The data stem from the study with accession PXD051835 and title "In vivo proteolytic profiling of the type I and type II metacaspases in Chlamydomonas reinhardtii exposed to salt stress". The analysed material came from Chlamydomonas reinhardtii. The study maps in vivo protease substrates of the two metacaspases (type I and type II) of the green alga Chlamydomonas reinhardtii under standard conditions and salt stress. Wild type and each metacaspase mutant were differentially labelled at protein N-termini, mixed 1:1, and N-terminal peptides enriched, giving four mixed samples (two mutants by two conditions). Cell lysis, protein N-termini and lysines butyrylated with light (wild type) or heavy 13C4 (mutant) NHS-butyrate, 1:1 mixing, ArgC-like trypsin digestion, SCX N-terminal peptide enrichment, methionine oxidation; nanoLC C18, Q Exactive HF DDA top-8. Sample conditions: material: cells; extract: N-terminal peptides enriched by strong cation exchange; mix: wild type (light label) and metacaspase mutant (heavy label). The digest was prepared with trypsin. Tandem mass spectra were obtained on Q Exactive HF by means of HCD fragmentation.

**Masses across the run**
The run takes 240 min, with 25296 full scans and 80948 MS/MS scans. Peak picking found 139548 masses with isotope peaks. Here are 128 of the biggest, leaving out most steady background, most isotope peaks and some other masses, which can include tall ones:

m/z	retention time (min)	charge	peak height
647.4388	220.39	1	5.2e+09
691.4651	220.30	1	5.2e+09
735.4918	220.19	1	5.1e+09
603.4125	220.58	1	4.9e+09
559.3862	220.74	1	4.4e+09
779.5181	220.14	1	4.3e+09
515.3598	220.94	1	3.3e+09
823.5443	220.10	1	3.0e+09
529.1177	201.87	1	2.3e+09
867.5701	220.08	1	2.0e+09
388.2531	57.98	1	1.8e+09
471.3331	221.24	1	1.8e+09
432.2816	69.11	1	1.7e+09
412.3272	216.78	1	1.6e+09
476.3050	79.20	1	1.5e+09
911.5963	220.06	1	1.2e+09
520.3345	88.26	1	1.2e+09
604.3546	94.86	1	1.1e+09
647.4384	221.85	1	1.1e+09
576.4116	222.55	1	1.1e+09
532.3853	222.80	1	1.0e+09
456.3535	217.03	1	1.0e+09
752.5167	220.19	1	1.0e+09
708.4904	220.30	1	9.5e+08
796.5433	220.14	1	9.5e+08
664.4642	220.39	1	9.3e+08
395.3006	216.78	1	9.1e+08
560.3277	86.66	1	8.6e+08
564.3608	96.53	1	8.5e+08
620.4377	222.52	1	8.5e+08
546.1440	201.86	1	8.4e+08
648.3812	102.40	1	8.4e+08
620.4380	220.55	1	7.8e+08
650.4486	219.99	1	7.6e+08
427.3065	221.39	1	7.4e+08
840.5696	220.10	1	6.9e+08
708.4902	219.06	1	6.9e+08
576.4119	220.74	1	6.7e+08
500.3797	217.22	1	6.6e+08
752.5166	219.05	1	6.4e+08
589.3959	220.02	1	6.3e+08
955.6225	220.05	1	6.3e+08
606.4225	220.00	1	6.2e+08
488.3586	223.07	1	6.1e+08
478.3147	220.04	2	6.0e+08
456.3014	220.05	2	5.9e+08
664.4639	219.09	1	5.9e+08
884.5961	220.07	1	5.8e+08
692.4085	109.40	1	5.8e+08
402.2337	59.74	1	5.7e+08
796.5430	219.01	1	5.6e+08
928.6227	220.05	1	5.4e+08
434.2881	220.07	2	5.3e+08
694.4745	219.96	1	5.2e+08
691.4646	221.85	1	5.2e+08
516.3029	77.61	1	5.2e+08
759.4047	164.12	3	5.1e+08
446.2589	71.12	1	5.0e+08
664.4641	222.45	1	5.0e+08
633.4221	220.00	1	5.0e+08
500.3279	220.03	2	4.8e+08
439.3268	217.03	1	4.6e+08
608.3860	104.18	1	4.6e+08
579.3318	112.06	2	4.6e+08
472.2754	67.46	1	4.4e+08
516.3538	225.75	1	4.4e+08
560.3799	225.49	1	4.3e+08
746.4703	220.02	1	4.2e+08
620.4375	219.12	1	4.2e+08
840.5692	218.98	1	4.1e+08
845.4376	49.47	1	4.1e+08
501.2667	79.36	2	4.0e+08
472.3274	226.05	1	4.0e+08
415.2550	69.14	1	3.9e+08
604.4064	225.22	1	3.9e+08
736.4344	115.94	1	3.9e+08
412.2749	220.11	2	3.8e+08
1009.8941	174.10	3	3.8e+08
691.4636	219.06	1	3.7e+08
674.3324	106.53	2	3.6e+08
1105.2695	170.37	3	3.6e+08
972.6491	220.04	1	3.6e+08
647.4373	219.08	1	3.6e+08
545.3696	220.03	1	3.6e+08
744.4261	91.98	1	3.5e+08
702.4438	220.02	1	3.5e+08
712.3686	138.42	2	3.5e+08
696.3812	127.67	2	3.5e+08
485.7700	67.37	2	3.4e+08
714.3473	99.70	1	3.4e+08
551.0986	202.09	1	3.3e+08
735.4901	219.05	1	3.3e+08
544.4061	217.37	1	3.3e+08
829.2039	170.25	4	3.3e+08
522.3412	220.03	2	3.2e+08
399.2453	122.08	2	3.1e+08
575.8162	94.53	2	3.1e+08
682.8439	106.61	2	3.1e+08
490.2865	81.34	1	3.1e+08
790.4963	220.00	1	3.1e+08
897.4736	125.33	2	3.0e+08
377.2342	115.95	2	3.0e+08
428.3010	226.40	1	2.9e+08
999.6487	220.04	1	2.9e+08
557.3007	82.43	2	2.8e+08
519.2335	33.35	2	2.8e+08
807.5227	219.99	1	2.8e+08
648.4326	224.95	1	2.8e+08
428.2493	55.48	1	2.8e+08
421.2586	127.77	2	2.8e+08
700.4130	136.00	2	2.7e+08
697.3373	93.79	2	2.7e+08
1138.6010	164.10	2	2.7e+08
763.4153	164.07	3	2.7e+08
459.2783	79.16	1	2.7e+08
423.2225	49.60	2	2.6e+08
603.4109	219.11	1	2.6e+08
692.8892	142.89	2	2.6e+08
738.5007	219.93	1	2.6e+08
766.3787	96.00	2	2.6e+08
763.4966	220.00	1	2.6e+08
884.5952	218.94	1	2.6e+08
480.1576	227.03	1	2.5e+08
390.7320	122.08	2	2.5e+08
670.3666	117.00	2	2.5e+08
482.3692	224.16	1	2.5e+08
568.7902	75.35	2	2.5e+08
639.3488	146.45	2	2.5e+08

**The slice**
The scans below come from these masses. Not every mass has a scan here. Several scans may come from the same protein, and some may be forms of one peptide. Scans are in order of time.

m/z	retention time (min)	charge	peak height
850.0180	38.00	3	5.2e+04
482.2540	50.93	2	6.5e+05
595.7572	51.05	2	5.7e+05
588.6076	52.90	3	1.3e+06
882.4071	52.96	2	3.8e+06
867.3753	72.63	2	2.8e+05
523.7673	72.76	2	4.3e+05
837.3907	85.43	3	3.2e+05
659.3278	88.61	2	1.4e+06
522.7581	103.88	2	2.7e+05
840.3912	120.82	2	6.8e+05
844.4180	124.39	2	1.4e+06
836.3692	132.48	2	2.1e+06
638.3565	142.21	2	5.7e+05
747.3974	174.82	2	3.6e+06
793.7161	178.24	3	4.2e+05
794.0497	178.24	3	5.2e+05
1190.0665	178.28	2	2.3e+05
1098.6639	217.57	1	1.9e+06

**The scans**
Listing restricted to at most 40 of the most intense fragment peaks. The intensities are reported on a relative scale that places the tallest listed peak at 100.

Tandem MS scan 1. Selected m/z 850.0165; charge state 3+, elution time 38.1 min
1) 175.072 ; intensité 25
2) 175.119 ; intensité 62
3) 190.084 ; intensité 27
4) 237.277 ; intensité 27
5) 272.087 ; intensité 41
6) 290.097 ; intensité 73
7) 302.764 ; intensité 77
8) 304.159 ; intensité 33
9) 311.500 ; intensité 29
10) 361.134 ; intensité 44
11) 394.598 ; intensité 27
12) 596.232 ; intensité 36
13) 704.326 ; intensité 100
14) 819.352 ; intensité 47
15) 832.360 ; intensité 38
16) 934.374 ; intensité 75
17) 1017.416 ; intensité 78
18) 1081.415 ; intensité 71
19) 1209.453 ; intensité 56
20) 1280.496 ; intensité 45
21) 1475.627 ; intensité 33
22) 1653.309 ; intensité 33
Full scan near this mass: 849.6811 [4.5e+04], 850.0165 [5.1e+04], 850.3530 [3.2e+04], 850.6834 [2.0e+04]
Peak labels:
y6	704.326
y9-CH4SO	1017.416
y8	934.374
b3	290.097
y9	1081.415
y1	175.119
y10	1209.453
y7	819.352
y11	1280.496
b4	361.134
b3-H2O	272.087
y10-H2O++	596.232
y14-CH4SO	1475.627
y2	304.159
b2	175.072
Rank 1: SSDAAESTTSASTAAQM[+15.9949]DDGSQQER picked at isotope +1
Certainty: highly likely
Close rivals: nothing close
Source protein: Sphingomyelin synthase-like domain-containing protein (CHLRE_06g249800v5, A0A2K3DLV1)

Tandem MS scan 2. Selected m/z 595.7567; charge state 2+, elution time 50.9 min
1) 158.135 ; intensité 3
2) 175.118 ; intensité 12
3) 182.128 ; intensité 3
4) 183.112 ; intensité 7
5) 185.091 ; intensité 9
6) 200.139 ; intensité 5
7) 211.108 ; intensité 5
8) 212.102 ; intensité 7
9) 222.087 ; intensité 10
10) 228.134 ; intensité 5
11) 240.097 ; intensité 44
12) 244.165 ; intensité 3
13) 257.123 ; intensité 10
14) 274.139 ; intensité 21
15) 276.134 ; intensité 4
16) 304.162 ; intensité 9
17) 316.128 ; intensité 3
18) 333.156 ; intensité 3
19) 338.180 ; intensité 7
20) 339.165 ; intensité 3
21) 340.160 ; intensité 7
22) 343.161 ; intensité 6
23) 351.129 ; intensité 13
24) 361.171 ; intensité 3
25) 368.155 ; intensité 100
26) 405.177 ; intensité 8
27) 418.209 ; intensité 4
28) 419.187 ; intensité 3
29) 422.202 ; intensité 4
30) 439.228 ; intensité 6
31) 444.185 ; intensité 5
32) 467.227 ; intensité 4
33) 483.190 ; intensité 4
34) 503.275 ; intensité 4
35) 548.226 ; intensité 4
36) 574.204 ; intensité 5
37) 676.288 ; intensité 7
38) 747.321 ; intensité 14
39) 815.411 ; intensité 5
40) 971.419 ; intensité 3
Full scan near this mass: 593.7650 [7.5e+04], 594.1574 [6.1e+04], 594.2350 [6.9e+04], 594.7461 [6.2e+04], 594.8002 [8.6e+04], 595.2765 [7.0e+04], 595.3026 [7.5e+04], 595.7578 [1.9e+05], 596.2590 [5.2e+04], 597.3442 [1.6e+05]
Peak labels:
y6	747.321
y1	175.118
y2	304.162
y5	676.288
b4	444.185
y4	548.226
y3	419.187
b3	316.128
Rank 1: [-17.0265]-QGFQAQEDER
Certainty: highly likely
Close rivals: nothing close
Source protein: Folate receptor-like domain-containing protein (CHLRE_06g258000v5, A0A2K3DMJ0)

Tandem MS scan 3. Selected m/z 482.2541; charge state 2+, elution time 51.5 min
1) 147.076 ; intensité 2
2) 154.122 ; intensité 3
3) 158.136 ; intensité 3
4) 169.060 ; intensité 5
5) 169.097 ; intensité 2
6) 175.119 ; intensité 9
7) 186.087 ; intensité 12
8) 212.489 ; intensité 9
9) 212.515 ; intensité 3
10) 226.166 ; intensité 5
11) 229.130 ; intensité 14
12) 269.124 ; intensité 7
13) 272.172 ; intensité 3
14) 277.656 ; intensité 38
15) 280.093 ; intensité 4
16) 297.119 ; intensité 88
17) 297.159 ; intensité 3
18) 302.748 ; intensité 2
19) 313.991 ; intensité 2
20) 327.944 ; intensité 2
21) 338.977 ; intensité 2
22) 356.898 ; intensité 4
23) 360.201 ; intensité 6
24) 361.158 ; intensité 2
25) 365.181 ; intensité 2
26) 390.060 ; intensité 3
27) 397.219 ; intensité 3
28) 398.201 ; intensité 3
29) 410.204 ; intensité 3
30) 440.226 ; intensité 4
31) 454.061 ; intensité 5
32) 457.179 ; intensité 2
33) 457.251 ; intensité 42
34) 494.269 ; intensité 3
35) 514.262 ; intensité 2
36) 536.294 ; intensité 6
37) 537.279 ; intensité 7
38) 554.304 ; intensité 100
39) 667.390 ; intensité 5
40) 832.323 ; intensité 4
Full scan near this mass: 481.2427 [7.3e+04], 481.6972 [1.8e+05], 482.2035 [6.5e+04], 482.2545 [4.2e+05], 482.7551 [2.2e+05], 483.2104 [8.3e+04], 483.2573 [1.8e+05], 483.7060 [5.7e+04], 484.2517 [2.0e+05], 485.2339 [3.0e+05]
Peak labels:
y6	554.304
b3	297.119
y5	457.251
y6++	277.656
y5++	229.130
internal-GQ	186.087
y1	175.119
y6-NH3	537.279
a3	269.124
y4	360.201
y7	667.390
b2	169.060
b3-NH3	280.093
y5-NH3	440.226
b4	410.204
Rank 1: [-17.0265]-QGQLPPGGAR
Certainty: almost certain
Close rivals: nothing close
Source protein: ENT domain-containing protein (CHLRE_07g328050v5, A0A2K3DJN9)

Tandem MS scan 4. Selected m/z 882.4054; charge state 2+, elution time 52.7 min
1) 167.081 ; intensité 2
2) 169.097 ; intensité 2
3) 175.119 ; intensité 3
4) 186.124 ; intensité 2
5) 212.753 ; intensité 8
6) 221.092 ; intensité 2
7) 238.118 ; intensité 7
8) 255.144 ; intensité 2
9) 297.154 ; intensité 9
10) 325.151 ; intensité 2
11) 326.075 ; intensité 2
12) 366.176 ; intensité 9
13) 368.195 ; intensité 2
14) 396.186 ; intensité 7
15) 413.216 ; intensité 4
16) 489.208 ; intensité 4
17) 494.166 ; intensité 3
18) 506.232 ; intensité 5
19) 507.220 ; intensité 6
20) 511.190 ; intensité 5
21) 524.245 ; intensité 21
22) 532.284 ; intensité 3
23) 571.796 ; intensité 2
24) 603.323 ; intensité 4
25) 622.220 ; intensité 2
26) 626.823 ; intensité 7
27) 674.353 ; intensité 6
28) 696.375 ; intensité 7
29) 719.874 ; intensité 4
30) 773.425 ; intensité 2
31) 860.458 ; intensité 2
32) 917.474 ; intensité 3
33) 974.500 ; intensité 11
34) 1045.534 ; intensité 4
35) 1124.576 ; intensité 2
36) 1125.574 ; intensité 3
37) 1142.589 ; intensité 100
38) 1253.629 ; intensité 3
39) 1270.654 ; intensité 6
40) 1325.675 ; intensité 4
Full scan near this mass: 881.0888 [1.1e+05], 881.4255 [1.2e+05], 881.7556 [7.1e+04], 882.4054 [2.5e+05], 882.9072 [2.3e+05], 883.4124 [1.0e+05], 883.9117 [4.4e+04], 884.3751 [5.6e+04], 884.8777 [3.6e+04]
Peak labels:
y14	1142.589
b6-H3PO4	524.245
y12	974.500
internal-PAQ	297.154
y15-H2O++	626.823
b5-H3PO4	396.186
y15	1270.654
y8	674.353
y13	1045.534
y17++	719.874
y7	603.323
y11	917.474
b5	494.166
y6	532.284
y15-NH3	1253.629
y14-NH3	1125.574
y1	175.119
y14-H2O	1124.576
y14++	571.796
b6	622.220
y10	860.458
b3	326.075
y9	773.425
internal-PA	169.097
b4-H3PO4	325.151
internal-AQPA	368.195
Rank 1: TGS[+79.9663]PAQPAGGSVAASAGAAR
Certainty: highly likely
Close rivals: T[+79.9663]GSPAQPAGGSVAASAGAAR - less likely
The doubt is over which residue is modified.
Source protein: MI domain-containing protein (CHLRE_17g696250v5, A0A2K3CNL9)

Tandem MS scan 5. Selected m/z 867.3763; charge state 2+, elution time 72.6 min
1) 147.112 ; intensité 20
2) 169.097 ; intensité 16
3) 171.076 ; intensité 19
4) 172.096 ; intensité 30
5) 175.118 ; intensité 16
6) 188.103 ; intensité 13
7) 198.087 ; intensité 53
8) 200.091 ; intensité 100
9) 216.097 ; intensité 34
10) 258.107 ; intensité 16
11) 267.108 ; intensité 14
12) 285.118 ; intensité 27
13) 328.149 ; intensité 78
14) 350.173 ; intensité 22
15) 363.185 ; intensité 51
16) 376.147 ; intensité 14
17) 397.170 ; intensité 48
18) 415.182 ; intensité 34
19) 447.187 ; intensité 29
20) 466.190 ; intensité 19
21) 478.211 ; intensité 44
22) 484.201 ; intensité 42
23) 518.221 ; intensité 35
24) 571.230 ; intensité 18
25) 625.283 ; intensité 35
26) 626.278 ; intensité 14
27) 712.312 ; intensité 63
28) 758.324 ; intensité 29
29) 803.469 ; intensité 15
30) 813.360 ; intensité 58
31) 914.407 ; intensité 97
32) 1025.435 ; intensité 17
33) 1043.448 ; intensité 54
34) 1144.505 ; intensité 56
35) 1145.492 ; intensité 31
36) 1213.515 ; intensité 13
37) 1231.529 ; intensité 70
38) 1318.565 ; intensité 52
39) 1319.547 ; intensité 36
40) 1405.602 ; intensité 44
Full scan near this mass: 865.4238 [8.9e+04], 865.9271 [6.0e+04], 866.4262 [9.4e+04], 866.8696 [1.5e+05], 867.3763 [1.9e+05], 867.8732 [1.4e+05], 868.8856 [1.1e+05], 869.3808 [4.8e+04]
Peak labels:
y8	914.407
y11	1231.529
y6	712.312
y7	813.360
y10	1144.505
y9	1043.448
internal-QS-H2O	198.087
y12	1318.565
y3	363.185
y4	478.211
y13	1405.602
y5	625.283
internal-QS	216.097
y14-H2O++	758.324
y1	147.112
y9-H2O	1025.435
internal-EQ	258.107
y11-H2O	1213.515
internal-QS-CO	188.103
Rank 1: AEQSSSTETTSFDSEK
Certainty: almost certain
Close rivals: nothing close
Source protein: Cyanobacterial aminoacyl-tRNA synthetase CAAD domain-containing protein (CHLRE_05g233950v5, A0A2K3DRS1)

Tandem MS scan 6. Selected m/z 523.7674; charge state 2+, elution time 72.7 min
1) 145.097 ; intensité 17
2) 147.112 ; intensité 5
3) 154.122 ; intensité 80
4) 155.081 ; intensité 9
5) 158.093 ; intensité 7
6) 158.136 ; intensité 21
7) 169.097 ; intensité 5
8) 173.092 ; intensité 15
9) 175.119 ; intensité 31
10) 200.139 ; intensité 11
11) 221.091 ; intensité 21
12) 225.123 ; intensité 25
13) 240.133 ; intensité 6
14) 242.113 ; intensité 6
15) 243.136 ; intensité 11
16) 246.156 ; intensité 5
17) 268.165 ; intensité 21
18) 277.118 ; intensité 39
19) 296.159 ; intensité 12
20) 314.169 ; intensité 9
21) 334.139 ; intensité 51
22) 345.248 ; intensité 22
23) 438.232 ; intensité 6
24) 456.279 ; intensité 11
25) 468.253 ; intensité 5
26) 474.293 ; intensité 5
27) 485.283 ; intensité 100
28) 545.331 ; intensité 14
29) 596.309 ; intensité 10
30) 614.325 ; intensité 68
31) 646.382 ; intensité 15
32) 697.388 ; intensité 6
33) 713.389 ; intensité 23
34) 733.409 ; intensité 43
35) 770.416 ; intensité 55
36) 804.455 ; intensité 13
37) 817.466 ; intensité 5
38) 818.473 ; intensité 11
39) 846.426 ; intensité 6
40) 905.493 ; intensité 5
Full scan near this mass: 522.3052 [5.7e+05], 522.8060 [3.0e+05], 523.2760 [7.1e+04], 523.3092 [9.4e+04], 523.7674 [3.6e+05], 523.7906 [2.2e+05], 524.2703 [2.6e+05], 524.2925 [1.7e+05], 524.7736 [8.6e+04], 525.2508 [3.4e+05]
Peak labels:
y5	485.283
y6	614.325
y8	770.416
b3	334.139
b2	277.118
y1	175.119
y7	713.389
internal-YG	221.091
y6-H2O	596.309
y1-NH3	158.093
internal-PAA	240.133
y2	246.156
y5-NH3	468.253
internal-PA	169.097
Rank 1: [+42.0106]-AYGVEPAAAR
Certainty: almost certain
Close rivals: nothing close
Source protein: Timeless N-terminal domain-containing protein (CHLRE_06g284850v5, A0A2K3DPW6)

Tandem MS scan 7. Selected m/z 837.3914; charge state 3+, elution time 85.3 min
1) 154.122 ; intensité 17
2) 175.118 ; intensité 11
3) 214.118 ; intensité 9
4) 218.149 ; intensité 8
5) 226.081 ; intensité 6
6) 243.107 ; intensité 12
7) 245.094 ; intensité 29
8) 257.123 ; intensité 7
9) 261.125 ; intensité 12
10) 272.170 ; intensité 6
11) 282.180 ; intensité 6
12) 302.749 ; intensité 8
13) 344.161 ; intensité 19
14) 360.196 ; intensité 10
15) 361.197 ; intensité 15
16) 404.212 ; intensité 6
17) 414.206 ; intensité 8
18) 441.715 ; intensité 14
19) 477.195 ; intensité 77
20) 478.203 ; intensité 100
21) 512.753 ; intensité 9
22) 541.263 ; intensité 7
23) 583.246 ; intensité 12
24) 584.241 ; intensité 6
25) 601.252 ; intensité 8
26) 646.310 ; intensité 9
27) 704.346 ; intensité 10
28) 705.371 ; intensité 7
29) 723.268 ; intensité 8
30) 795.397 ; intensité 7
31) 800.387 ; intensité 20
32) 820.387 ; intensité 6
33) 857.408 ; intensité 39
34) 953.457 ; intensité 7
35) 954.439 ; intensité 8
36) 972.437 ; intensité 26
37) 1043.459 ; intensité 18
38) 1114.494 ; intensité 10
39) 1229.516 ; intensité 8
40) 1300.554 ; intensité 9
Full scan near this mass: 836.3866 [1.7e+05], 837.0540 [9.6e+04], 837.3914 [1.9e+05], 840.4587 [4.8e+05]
Peak labels:
y12-NH3++	478.203
y11	857.408
y12	972.437
y10	800.387
b3	344.161
y13	1043.459
b6-H2O	583.246
b2	243.107
y14	1114.494
internal-AAA	214.118
y16	1300.554
y8	646.310
y15	1229.516
y2	218.149
y12-H2O	954.439
b6	601.252
b10	953.457
internal-AAGG	257.123
b6-NH3	584.241
b2-NH3	226.081
y4	404.212
internal-APL	282.180
Rank 1: NQTADAPLAAAGGAADAADGPGGGGAADAK picked at isotope +1
Certainty: highly likely
Close rivals: nothing close
Source protein: Protease Do-like PDZ domain-containing protein (CHLRE_13g579901v5, A0A2K3D0A8)

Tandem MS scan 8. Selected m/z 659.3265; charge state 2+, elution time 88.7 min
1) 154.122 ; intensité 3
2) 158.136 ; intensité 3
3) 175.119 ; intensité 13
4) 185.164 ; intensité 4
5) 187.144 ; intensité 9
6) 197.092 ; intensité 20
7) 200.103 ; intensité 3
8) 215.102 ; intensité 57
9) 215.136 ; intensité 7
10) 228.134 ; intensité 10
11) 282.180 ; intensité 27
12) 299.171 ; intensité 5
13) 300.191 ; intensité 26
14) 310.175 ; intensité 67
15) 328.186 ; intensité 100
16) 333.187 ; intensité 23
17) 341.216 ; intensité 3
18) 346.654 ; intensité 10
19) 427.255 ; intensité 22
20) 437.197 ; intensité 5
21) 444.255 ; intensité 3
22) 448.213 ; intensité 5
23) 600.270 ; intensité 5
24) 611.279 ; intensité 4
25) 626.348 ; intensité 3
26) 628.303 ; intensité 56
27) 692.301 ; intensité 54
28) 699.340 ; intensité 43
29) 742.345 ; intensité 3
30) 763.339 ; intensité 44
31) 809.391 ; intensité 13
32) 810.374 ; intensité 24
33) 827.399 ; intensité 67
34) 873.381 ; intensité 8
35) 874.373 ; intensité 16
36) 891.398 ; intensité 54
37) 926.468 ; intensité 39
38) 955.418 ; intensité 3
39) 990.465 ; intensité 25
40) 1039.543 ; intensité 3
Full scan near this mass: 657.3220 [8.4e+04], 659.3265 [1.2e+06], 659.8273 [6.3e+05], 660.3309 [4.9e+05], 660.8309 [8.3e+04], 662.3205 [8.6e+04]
Peak labels:
b3	328.186
b3-H2O	310.175
y8-CH4SO	827.399
b2	215.102
y6-CH4SO	628.303
y8	891.398
y6	692.301
y7	763.339
y7-CH4SO	699.340
y9-CH4SO	926.468
a3	300.191
y9	990.465
y3	333.187
b4	427.255
b2-H2O	197.092
y8-NH3	874.373
y1	175.119
internal-VQ	228.134
y6++	346.654
internal-TL-CO	187.144
y8-H2O	873.381
internal-TL	215.136
y8-H2O++	437.197
y4	448.213
internal-VQA	299.171
internal-LVQ	341.216
internal-QA	200.103
b6	626.348
Rank 1: [+42.0106]-ATLVQAPM[+15.9949]DSAR
Certainty: almost certain
Close rivals: nothing close
Source protein: Tetratricopeptide repeat protein 29 (p44, A9ZPM1)

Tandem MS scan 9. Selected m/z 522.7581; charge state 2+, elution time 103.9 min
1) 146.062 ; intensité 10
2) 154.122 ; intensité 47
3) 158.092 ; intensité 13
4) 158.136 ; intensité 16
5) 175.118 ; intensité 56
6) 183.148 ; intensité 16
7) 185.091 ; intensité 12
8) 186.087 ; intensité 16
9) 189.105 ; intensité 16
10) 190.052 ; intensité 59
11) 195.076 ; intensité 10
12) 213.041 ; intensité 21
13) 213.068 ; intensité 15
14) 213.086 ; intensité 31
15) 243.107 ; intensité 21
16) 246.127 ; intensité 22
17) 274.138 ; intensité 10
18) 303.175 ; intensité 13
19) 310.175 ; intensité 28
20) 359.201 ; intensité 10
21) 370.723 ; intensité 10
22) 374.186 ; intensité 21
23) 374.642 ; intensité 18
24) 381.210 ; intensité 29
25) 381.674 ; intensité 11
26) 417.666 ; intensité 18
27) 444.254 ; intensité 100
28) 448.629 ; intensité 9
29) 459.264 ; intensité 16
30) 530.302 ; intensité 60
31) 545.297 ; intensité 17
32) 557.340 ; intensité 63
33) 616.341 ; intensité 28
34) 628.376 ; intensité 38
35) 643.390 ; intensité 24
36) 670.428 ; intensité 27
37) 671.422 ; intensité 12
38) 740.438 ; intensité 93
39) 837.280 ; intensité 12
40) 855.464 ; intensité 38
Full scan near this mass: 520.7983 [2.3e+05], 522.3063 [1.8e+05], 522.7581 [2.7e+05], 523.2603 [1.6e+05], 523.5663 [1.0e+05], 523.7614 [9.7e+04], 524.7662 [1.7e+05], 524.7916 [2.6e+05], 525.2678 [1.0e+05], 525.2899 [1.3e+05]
Peak labels:
y7	740.438
y5	530.302
b1	190.052
y1	175.118
y8	855.464
y6	643.390
y4	459.264
y1-NH3	158.092
y7++	370.723
Rank 1: [+42.0106]-M[+15.9949]DPIANLGR
Certainty: almost certain
Close rivals: nothing close
Source protein: ENT domain-containing protein (CHLRE_07g328050v5, A0A2K3DJN9)

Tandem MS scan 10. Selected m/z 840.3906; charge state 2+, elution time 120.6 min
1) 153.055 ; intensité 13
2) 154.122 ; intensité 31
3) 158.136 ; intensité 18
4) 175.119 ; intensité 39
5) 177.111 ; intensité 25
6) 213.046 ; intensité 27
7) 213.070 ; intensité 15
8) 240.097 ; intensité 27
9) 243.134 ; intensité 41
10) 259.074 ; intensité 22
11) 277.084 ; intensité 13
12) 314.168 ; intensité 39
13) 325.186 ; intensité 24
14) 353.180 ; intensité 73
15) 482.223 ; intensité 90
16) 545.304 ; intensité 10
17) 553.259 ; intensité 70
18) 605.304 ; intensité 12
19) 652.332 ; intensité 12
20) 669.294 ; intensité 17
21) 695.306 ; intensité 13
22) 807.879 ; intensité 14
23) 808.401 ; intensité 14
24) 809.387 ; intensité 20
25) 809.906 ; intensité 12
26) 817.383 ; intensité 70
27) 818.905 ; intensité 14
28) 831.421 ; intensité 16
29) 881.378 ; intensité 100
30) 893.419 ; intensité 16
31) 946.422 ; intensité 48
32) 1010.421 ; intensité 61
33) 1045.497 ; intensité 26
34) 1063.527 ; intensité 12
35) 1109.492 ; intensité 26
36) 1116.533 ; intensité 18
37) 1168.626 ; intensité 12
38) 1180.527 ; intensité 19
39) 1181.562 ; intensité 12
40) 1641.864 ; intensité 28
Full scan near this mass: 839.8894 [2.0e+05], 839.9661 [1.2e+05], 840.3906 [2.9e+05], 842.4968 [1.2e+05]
Peak labels:
y7	881.378
b4-NH3	482.223
b3-NH3	353.180
b5-NH3	553.259
y7-CH4SO	817.383
y8	1010.421
y8-CH4SO	946.422
internal-LE	243.134
internal-LEA	314.168
y1	175.119
b2-NH3	240.097
y9	1109.492
y9-CH4SO	1045.497
y10	1180.527
y10-CH4SO	1116.533
y5	669.294
y5-CH4SO	605.304
b6-NH3	652.332
Rank 1: QQLEAVEPDFEAM[+15.9949]R picked at isotope +1
Certainty: more likely than not
Close rivals: Q[+0.9840]QLEAVEPDFEAM[+15.9949]R - less likely
A deamidated peptide is hard to tell from a heavier isotope of the unmodified one.
Source protein: Uncharacterized protein (CHLRE_06g278261v5, A8J8V1)

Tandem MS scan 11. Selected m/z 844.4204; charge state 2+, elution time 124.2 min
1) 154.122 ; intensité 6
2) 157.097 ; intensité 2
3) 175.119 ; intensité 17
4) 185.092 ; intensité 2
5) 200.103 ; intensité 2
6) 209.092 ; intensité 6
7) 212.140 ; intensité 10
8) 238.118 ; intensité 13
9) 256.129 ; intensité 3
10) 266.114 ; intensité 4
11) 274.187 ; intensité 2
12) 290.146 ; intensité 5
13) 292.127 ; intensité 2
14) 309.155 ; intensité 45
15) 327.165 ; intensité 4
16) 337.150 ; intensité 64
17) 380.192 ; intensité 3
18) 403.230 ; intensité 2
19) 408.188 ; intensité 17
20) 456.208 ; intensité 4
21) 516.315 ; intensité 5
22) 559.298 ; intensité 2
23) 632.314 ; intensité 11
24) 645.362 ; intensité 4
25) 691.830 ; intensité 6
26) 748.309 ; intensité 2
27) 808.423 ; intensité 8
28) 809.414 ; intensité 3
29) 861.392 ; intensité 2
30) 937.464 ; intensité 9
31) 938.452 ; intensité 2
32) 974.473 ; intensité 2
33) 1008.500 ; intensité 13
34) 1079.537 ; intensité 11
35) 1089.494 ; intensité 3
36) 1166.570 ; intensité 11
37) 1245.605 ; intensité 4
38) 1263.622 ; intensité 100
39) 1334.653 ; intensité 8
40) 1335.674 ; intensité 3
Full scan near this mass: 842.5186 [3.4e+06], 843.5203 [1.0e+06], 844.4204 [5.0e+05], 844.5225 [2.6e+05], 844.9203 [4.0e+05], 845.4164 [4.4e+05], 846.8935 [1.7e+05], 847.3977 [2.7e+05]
Peak labels:
y11	1263.622
b4-NH3	337.150
y1	175.119
b5-NH3	408.188
y8	1008.500
internal-APS-H2O	238.118
y9	1079.537
y11++	632.314
y10	1166.570
y7	937.464
y6	808.423
y12	1334.653
b2-NH3	209.092
y4	516.315
y2	290.146
y5	645.362
b3-NH3	266.114
internal-PSAAE	456.208
y11-H2O	1245.605
internal-AAPS	327.165
internal-APS	256.129
internal-GAA	200.103
y3	403.230
internal-PS	185.092
internal-PS-CO	157.097
Rank 1: QPGAAPSAAEYELIDR
Certainty: almost certain
Close rivals: nothing close
Source protein: SM/Sec1-family protein (CHLRE_07g333950v5, A0A2K3DK28)

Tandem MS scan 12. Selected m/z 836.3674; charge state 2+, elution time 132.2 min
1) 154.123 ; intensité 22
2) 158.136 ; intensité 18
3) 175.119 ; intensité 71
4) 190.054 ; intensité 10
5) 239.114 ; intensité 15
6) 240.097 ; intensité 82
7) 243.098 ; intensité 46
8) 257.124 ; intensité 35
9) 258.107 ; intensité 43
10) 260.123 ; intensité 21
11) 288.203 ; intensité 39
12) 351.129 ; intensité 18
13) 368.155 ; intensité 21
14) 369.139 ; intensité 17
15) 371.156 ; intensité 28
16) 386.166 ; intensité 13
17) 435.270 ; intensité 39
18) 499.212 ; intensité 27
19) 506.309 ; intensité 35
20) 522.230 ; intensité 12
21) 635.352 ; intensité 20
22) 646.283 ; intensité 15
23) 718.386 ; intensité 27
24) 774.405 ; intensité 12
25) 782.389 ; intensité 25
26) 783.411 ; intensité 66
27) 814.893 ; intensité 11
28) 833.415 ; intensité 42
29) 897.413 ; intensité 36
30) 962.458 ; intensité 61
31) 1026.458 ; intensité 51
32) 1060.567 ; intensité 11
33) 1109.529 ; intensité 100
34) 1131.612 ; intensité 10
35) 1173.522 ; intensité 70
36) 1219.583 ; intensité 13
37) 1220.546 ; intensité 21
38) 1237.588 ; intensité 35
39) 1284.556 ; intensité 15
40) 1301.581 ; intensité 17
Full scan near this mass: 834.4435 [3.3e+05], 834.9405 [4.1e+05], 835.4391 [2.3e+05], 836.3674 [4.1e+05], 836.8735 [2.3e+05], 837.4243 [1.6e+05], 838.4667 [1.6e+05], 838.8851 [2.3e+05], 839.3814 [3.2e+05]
Peak labels:
y9-CH4SO	1109.529
internal-EQ-H2O	240.097
y1	175.119
y9	1173.522
y8-CH4SO	962.458
y8	1026.458
b2	243.098
internal-EQ	258.107
y7-CH4SO	833.415
y2	288.203
y3	435.270
y7	897.413
y10-CH4SO	1237.588
y4	506.309
internal-QQ	257.124
b3	371.156
b4	499.212
y6-CH4SO	718.386
y6	782.389
internal-EQQ-H2O	368.155
y5	635.352
y10	1301.581
y10-NH3	1284.556
b5	646.283
internal-EQQ	386.166
Rank 1: [+42.0106]-AEQQFEDM[+15.9949]EAFLR
Certainty: almost certain
Close rivals: nothing close
Source protein: Dynein light chain (LC10, A8J5C4)

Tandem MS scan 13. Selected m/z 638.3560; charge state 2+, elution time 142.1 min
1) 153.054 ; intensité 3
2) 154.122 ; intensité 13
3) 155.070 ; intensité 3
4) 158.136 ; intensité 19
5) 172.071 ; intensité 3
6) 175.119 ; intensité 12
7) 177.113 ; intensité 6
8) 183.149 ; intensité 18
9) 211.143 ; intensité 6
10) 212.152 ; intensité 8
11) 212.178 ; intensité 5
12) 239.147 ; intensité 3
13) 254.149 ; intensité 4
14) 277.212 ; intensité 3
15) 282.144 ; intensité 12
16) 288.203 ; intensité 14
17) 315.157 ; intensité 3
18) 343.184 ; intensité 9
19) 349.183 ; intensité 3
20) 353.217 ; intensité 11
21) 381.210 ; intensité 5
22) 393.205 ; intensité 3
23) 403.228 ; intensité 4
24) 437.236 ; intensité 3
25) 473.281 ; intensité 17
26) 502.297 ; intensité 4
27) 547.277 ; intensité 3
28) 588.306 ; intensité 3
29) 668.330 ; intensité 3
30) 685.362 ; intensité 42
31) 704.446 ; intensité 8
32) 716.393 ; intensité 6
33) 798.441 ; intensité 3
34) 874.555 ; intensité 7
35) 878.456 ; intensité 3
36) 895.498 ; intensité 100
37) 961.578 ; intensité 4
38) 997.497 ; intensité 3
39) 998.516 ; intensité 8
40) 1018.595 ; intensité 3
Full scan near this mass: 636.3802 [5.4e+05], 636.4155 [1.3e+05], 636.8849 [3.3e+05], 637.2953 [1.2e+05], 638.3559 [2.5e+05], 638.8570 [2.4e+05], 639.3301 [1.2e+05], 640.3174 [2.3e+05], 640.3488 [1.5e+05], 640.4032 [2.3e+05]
Peak labels:
y8	895.498
y6	685.362
internal-PL-CO	183.149
y4	473.281
b3	282.144
y1	175.119
a4	353.217
y6++	343.184
internal-PL	211.143
b4	381.210
a3	254.149
y6-NH3	668.330
y7	798.441
y5	588.306
Rank 1: [-17.0265]-QVAVPLPDIQGR
Certainty: almost certain
Close rivals: nothing close
Source protein: AAA+ ATPase domain-containing protein (CHLRE_14g625625v5, A0A2K3CYD2)

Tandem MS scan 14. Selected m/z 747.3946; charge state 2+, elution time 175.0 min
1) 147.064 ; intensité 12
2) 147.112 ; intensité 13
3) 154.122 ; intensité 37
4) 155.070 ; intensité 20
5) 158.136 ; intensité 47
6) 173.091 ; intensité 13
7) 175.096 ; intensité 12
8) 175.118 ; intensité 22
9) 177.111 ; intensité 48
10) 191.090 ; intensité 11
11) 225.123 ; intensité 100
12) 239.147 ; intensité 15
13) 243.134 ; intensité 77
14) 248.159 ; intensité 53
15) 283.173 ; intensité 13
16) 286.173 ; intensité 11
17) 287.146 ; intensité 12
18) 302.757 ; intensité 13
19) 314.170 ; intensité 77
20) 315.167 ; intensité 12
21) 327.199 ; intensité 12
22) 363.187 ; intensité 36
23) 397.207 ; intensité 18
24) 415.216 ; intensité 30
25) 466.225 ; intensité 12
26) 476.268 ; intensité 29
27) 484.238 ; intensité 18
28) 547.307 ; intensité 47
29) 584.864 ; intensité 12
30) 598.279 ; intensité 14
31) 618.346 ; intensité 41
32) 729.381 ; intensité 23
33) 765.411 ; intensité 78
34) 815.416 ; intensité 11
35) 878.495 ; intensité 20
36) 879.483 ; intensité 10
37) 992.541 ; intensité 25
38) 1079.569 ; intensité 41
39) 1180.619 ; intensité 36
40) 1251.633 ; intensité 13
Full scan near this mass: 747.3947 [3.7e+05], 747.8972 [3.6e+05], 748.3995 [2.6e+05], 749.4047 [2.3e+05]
Peak labels:
b2-H2O	225.123
y7	765.411
b3	314.170
b2	243.134
y2	248.159
y5	547.307
y10	1079.569
y6	618.346
y11	1180.619
y3	363.187
b4	415.216
y4	476.268
y9	992.541
b7	729.381
y8	878.495
b4-H2O	397.207
b5-H2O	484.238
b6-H2O	598.279
y1	147.112
internal-AT	173.091
internal-SNI	315.167
a3	286.173
Rank 1: [+42.0106]-SLATSNIFAALDTK
Certainty: almost certain
Close rivals: nothing close
Source protein: Uncharacterized protein (CHLRE_12g507150v5, A0A2K3D2W6)

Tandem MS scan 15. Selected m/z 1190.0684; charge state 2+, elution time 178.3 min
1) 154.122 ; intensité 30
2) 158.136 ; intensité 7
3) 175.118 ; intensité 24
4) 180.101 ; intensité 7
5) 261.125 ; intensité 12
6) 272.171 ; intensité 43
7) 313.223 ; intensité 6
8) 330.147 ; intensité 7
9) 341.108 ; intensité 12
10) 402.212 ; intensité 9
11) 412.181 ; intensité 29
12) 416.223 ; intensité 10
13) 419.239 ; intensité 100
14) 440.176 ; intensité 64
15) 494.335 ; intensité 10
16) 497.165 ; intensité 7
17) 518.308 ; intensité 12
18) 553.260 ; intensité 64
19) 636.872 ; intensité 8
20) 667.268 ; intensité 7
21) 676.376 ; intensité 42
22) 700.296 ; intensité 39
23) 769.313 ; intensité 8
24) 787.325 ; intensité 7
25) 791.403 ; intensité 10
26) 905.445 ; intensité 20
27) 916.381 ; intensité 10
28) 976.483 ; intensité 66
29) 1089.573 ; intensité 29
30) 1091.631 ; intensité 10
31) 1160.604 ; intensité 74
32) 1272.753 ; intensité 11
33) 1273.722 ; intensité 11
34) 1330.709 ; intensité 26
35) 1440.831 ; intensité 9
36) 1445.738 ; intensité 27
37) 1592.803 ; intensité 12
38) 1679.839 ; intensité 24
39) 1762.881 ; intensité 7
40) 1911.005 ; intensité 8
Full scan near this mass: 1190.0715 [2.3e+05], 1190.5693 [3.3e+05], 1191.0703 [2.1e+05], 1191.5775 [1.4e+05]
Peak labels:
y3	419.239
y11	1160.604
y9	976.483
b5	553.260
b4	440.176
y6	676.376
b6	700.296
y10	1089.573
a4	412.181
y14	1445.738
y13	1330.709
y16	1679.839
y1	175.118
y8	905.445
internal-LM[+15.9949]	261.125
y4	518.308
b3	341.108
y15	1592.803
y7	791.403
b8-H2O	916.381
y3-NH3	402.212
b7-H2O	769.313
b7	787.325
internal-M[+15.9949]SFD	497.165
y17-CH4SO	1762.881
Rank 1: [-17.0265]-QNDVLM[+15.9949]SFDGIAIANDGTVPFR
Certainty: almost certain
Close rivals: nothing close
Source protein: Protease Do-like PDZ domain-containing protein (CHLRE_13g579901v5, A0A2K3D0A8)

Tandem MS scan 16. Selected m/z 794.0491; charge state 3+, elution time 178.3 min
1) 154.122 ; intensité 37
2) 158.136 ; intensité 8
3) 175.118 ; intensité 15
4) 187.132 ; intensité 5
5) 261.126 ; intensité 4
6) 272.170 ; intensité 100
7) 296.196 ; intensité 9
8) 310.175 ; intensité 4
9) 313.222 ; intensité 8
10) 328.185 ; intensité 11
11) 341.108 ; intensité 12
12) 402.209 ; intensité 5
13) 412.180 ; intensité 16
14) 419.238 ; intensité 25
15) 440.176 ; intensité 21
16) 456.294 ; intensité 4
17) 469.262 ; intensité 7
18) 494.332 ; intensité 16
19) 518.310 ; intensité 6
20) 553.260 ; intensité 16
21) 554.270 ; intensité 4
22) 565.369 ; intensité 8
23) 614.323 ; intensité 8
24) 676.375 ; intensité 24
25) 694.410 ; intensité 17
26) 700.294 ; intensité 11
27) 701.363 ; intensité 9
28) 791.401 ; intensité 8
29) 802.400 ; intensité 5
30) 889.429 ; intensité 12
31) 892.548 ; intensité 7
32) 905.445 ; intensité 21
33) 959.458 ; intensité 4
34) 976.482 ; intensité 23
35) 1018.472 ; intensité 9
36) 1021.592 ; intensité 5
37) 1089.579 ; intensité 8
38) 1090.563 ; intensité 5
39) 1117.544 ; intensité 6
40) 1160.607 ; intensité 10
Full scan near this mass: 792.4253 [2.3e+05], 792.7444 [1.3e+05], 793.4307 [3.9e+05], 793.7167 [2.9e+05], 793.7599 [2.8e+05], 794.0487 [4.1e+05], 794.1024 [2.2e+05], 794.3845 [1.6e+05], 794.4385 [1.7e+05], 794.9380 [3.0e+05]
Relative to scan 15, this peptide measures about 1.00 Da heavier. The peaks in common include scan 15's y1, y3, y4, y6, y7, y8, y9 and y11.
Peak labels:
y3	419.238
y6	676.375
y9	976.482
b4-NH3	440.176
y8	905.445
b5-NH3	553.260
y1	175.118
b3-NH3	341.108
internal-DVL	328.185
y11	1160.607
y7	791.401
y4	518.310
y21-H2O++	1117.544
y3-NH3	402.209
y9-NH3	959.458
Rank 1: QNDVLMSFDGIAIANDGTVPFR
Certainty: highly likely
Close rivals: nothing close
Source protein: Protease Do-like PDZ domain-containing protein (CHLRE_13g579901v5, A0A2K3D0A8)

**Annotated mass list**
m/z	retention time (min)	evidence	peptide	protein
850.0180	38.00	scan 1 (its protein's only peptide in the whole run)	SSDAAESTTSASTAAQM[+15.9949]DDGSQQER picked at isotope +1	Sphingomyelin synthase-like domain-containing protein (A0A2K3DLV1) (rests on one peptide)
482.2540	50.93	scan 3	[-17.0265]-QGQLPPGGAR	ENT domain-containing protein (A0A2K3DJN9)
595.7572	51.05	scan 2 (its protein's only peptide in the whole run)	[-17.0265]-QGFQAQEDER	Folate receptor-like domain-containing protein (A0A2K3DMJ0) (rests on one peptide)
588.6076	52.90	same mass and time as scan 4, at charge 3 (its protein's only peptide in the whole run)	TGS[+79.9663]PAQPAGGSVAASAGAAR (site uncertain)	MI domain-containing protein (A0A2K3CNL9) (rests on one peptide)
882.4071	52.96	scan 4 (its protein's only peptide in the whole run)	TGS[+79.9663]PAQPAGGSVAASAGAAR (site uncertain)	MI domain-containing protein (A0A2K3CNL9) (rests on one peptide)
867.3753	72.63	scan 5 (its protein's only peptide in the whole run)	AEQSSSTETTSFDSEK	Cyanobacterial aminoacyl-tRNA synthetase CAAD domain-containing protein (A0A2K3DRS1) (rests on one peptide)
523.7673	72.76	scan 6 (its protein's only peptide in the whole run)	[+42.0106]-AYGVEPAAAR	Timeless N-terminal domain-containing protein (A0A2K3DPW6) (rests on one peptide)
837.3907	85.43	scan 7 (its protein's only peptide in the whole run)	NQTADAPLAAAGGAADAADGPGGGGAADAK picked at isotope +1	Protease Do-like PDZ domain-containing protein (A0A2K3D0A8) (rests on one peptide)
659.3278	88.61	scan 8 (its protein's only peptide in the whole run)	[+42.0106]-ATLVQAPM[+15.9949]DSAR	p44 (rests on one peptide)
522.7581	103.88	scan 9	[+42.0106]-M[+15.9949]DPIANLGR	ENT domain-containing protein (A0A2K3DJN9)
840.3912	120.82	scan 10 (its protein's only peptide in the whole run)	QQLEAVEPDFEAM[+15.9949]R picked at isotope +1 (uncertain)	Uncharacterized protein (A8J8V1) (rests on one peptide)
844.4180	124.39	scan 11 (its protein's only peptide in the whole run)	QPGAAPSAAEYELIDR	SM/Sec1-family protein (A0A2K3DK28) (rests on one peptide)
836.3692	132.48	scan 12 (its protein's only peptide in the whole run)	[+42.0106]-AEQQFEDM[+15.9949]EAFLR	LC10 (rests on one peptide)
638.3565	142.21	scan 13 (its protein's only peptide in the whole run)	[-17.0265]-QVAVPLPDIQGR	AAA+ ATPase domain-containing protein (A0A2K3CYD2) (rests on one peptide)
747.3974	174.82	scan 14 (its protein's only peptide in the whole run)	[+42.0106]-SLATSNIFAALDTK	Uncharacterized protein (A0A2K3D2W6) (rests on one peptide)
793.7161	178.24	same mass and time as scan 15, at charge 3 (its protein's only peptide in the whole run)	[-17.0265]-QNDVLM[+15.9949]SFDGIAIANDGTVPFR	Protease Do-like PDZ domain-containing protein (A0A2K3D0A8) (rests on one peptide)
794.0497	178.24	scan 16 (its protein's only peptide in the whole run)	QNDVLMSFDGIAIANDGTVPFR	Protease Do-like PDZ domain-containing protein (A0A2K3D0A8) (rests on one peptide)
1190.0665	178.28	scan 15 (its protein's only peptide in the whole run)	[-17.0265]-QNDVLM[+15.9949]SFDGIAIANDGTVPFR	Protease Do-like PDZ domain-containing protein (A0A2K3D0A8) (rests on one peptide)
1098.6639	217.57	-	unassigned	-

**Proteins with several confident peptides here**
- Scans 3 and 9: 2 peptides of ENT domain-containing protein (CHLRE_07g328050v5, A0A2K3DJN9). These scans cover residues 1-9 and 68-77 of its 367 residues.
- Scans 7, 15 and 16: 2 peptides of Protease Do-like PDZ domain-containing protein (CHLRE_13g579901v5, A0A2K3D0A8). These scans cover residues 48-77 and 396-417 of its 680 residues.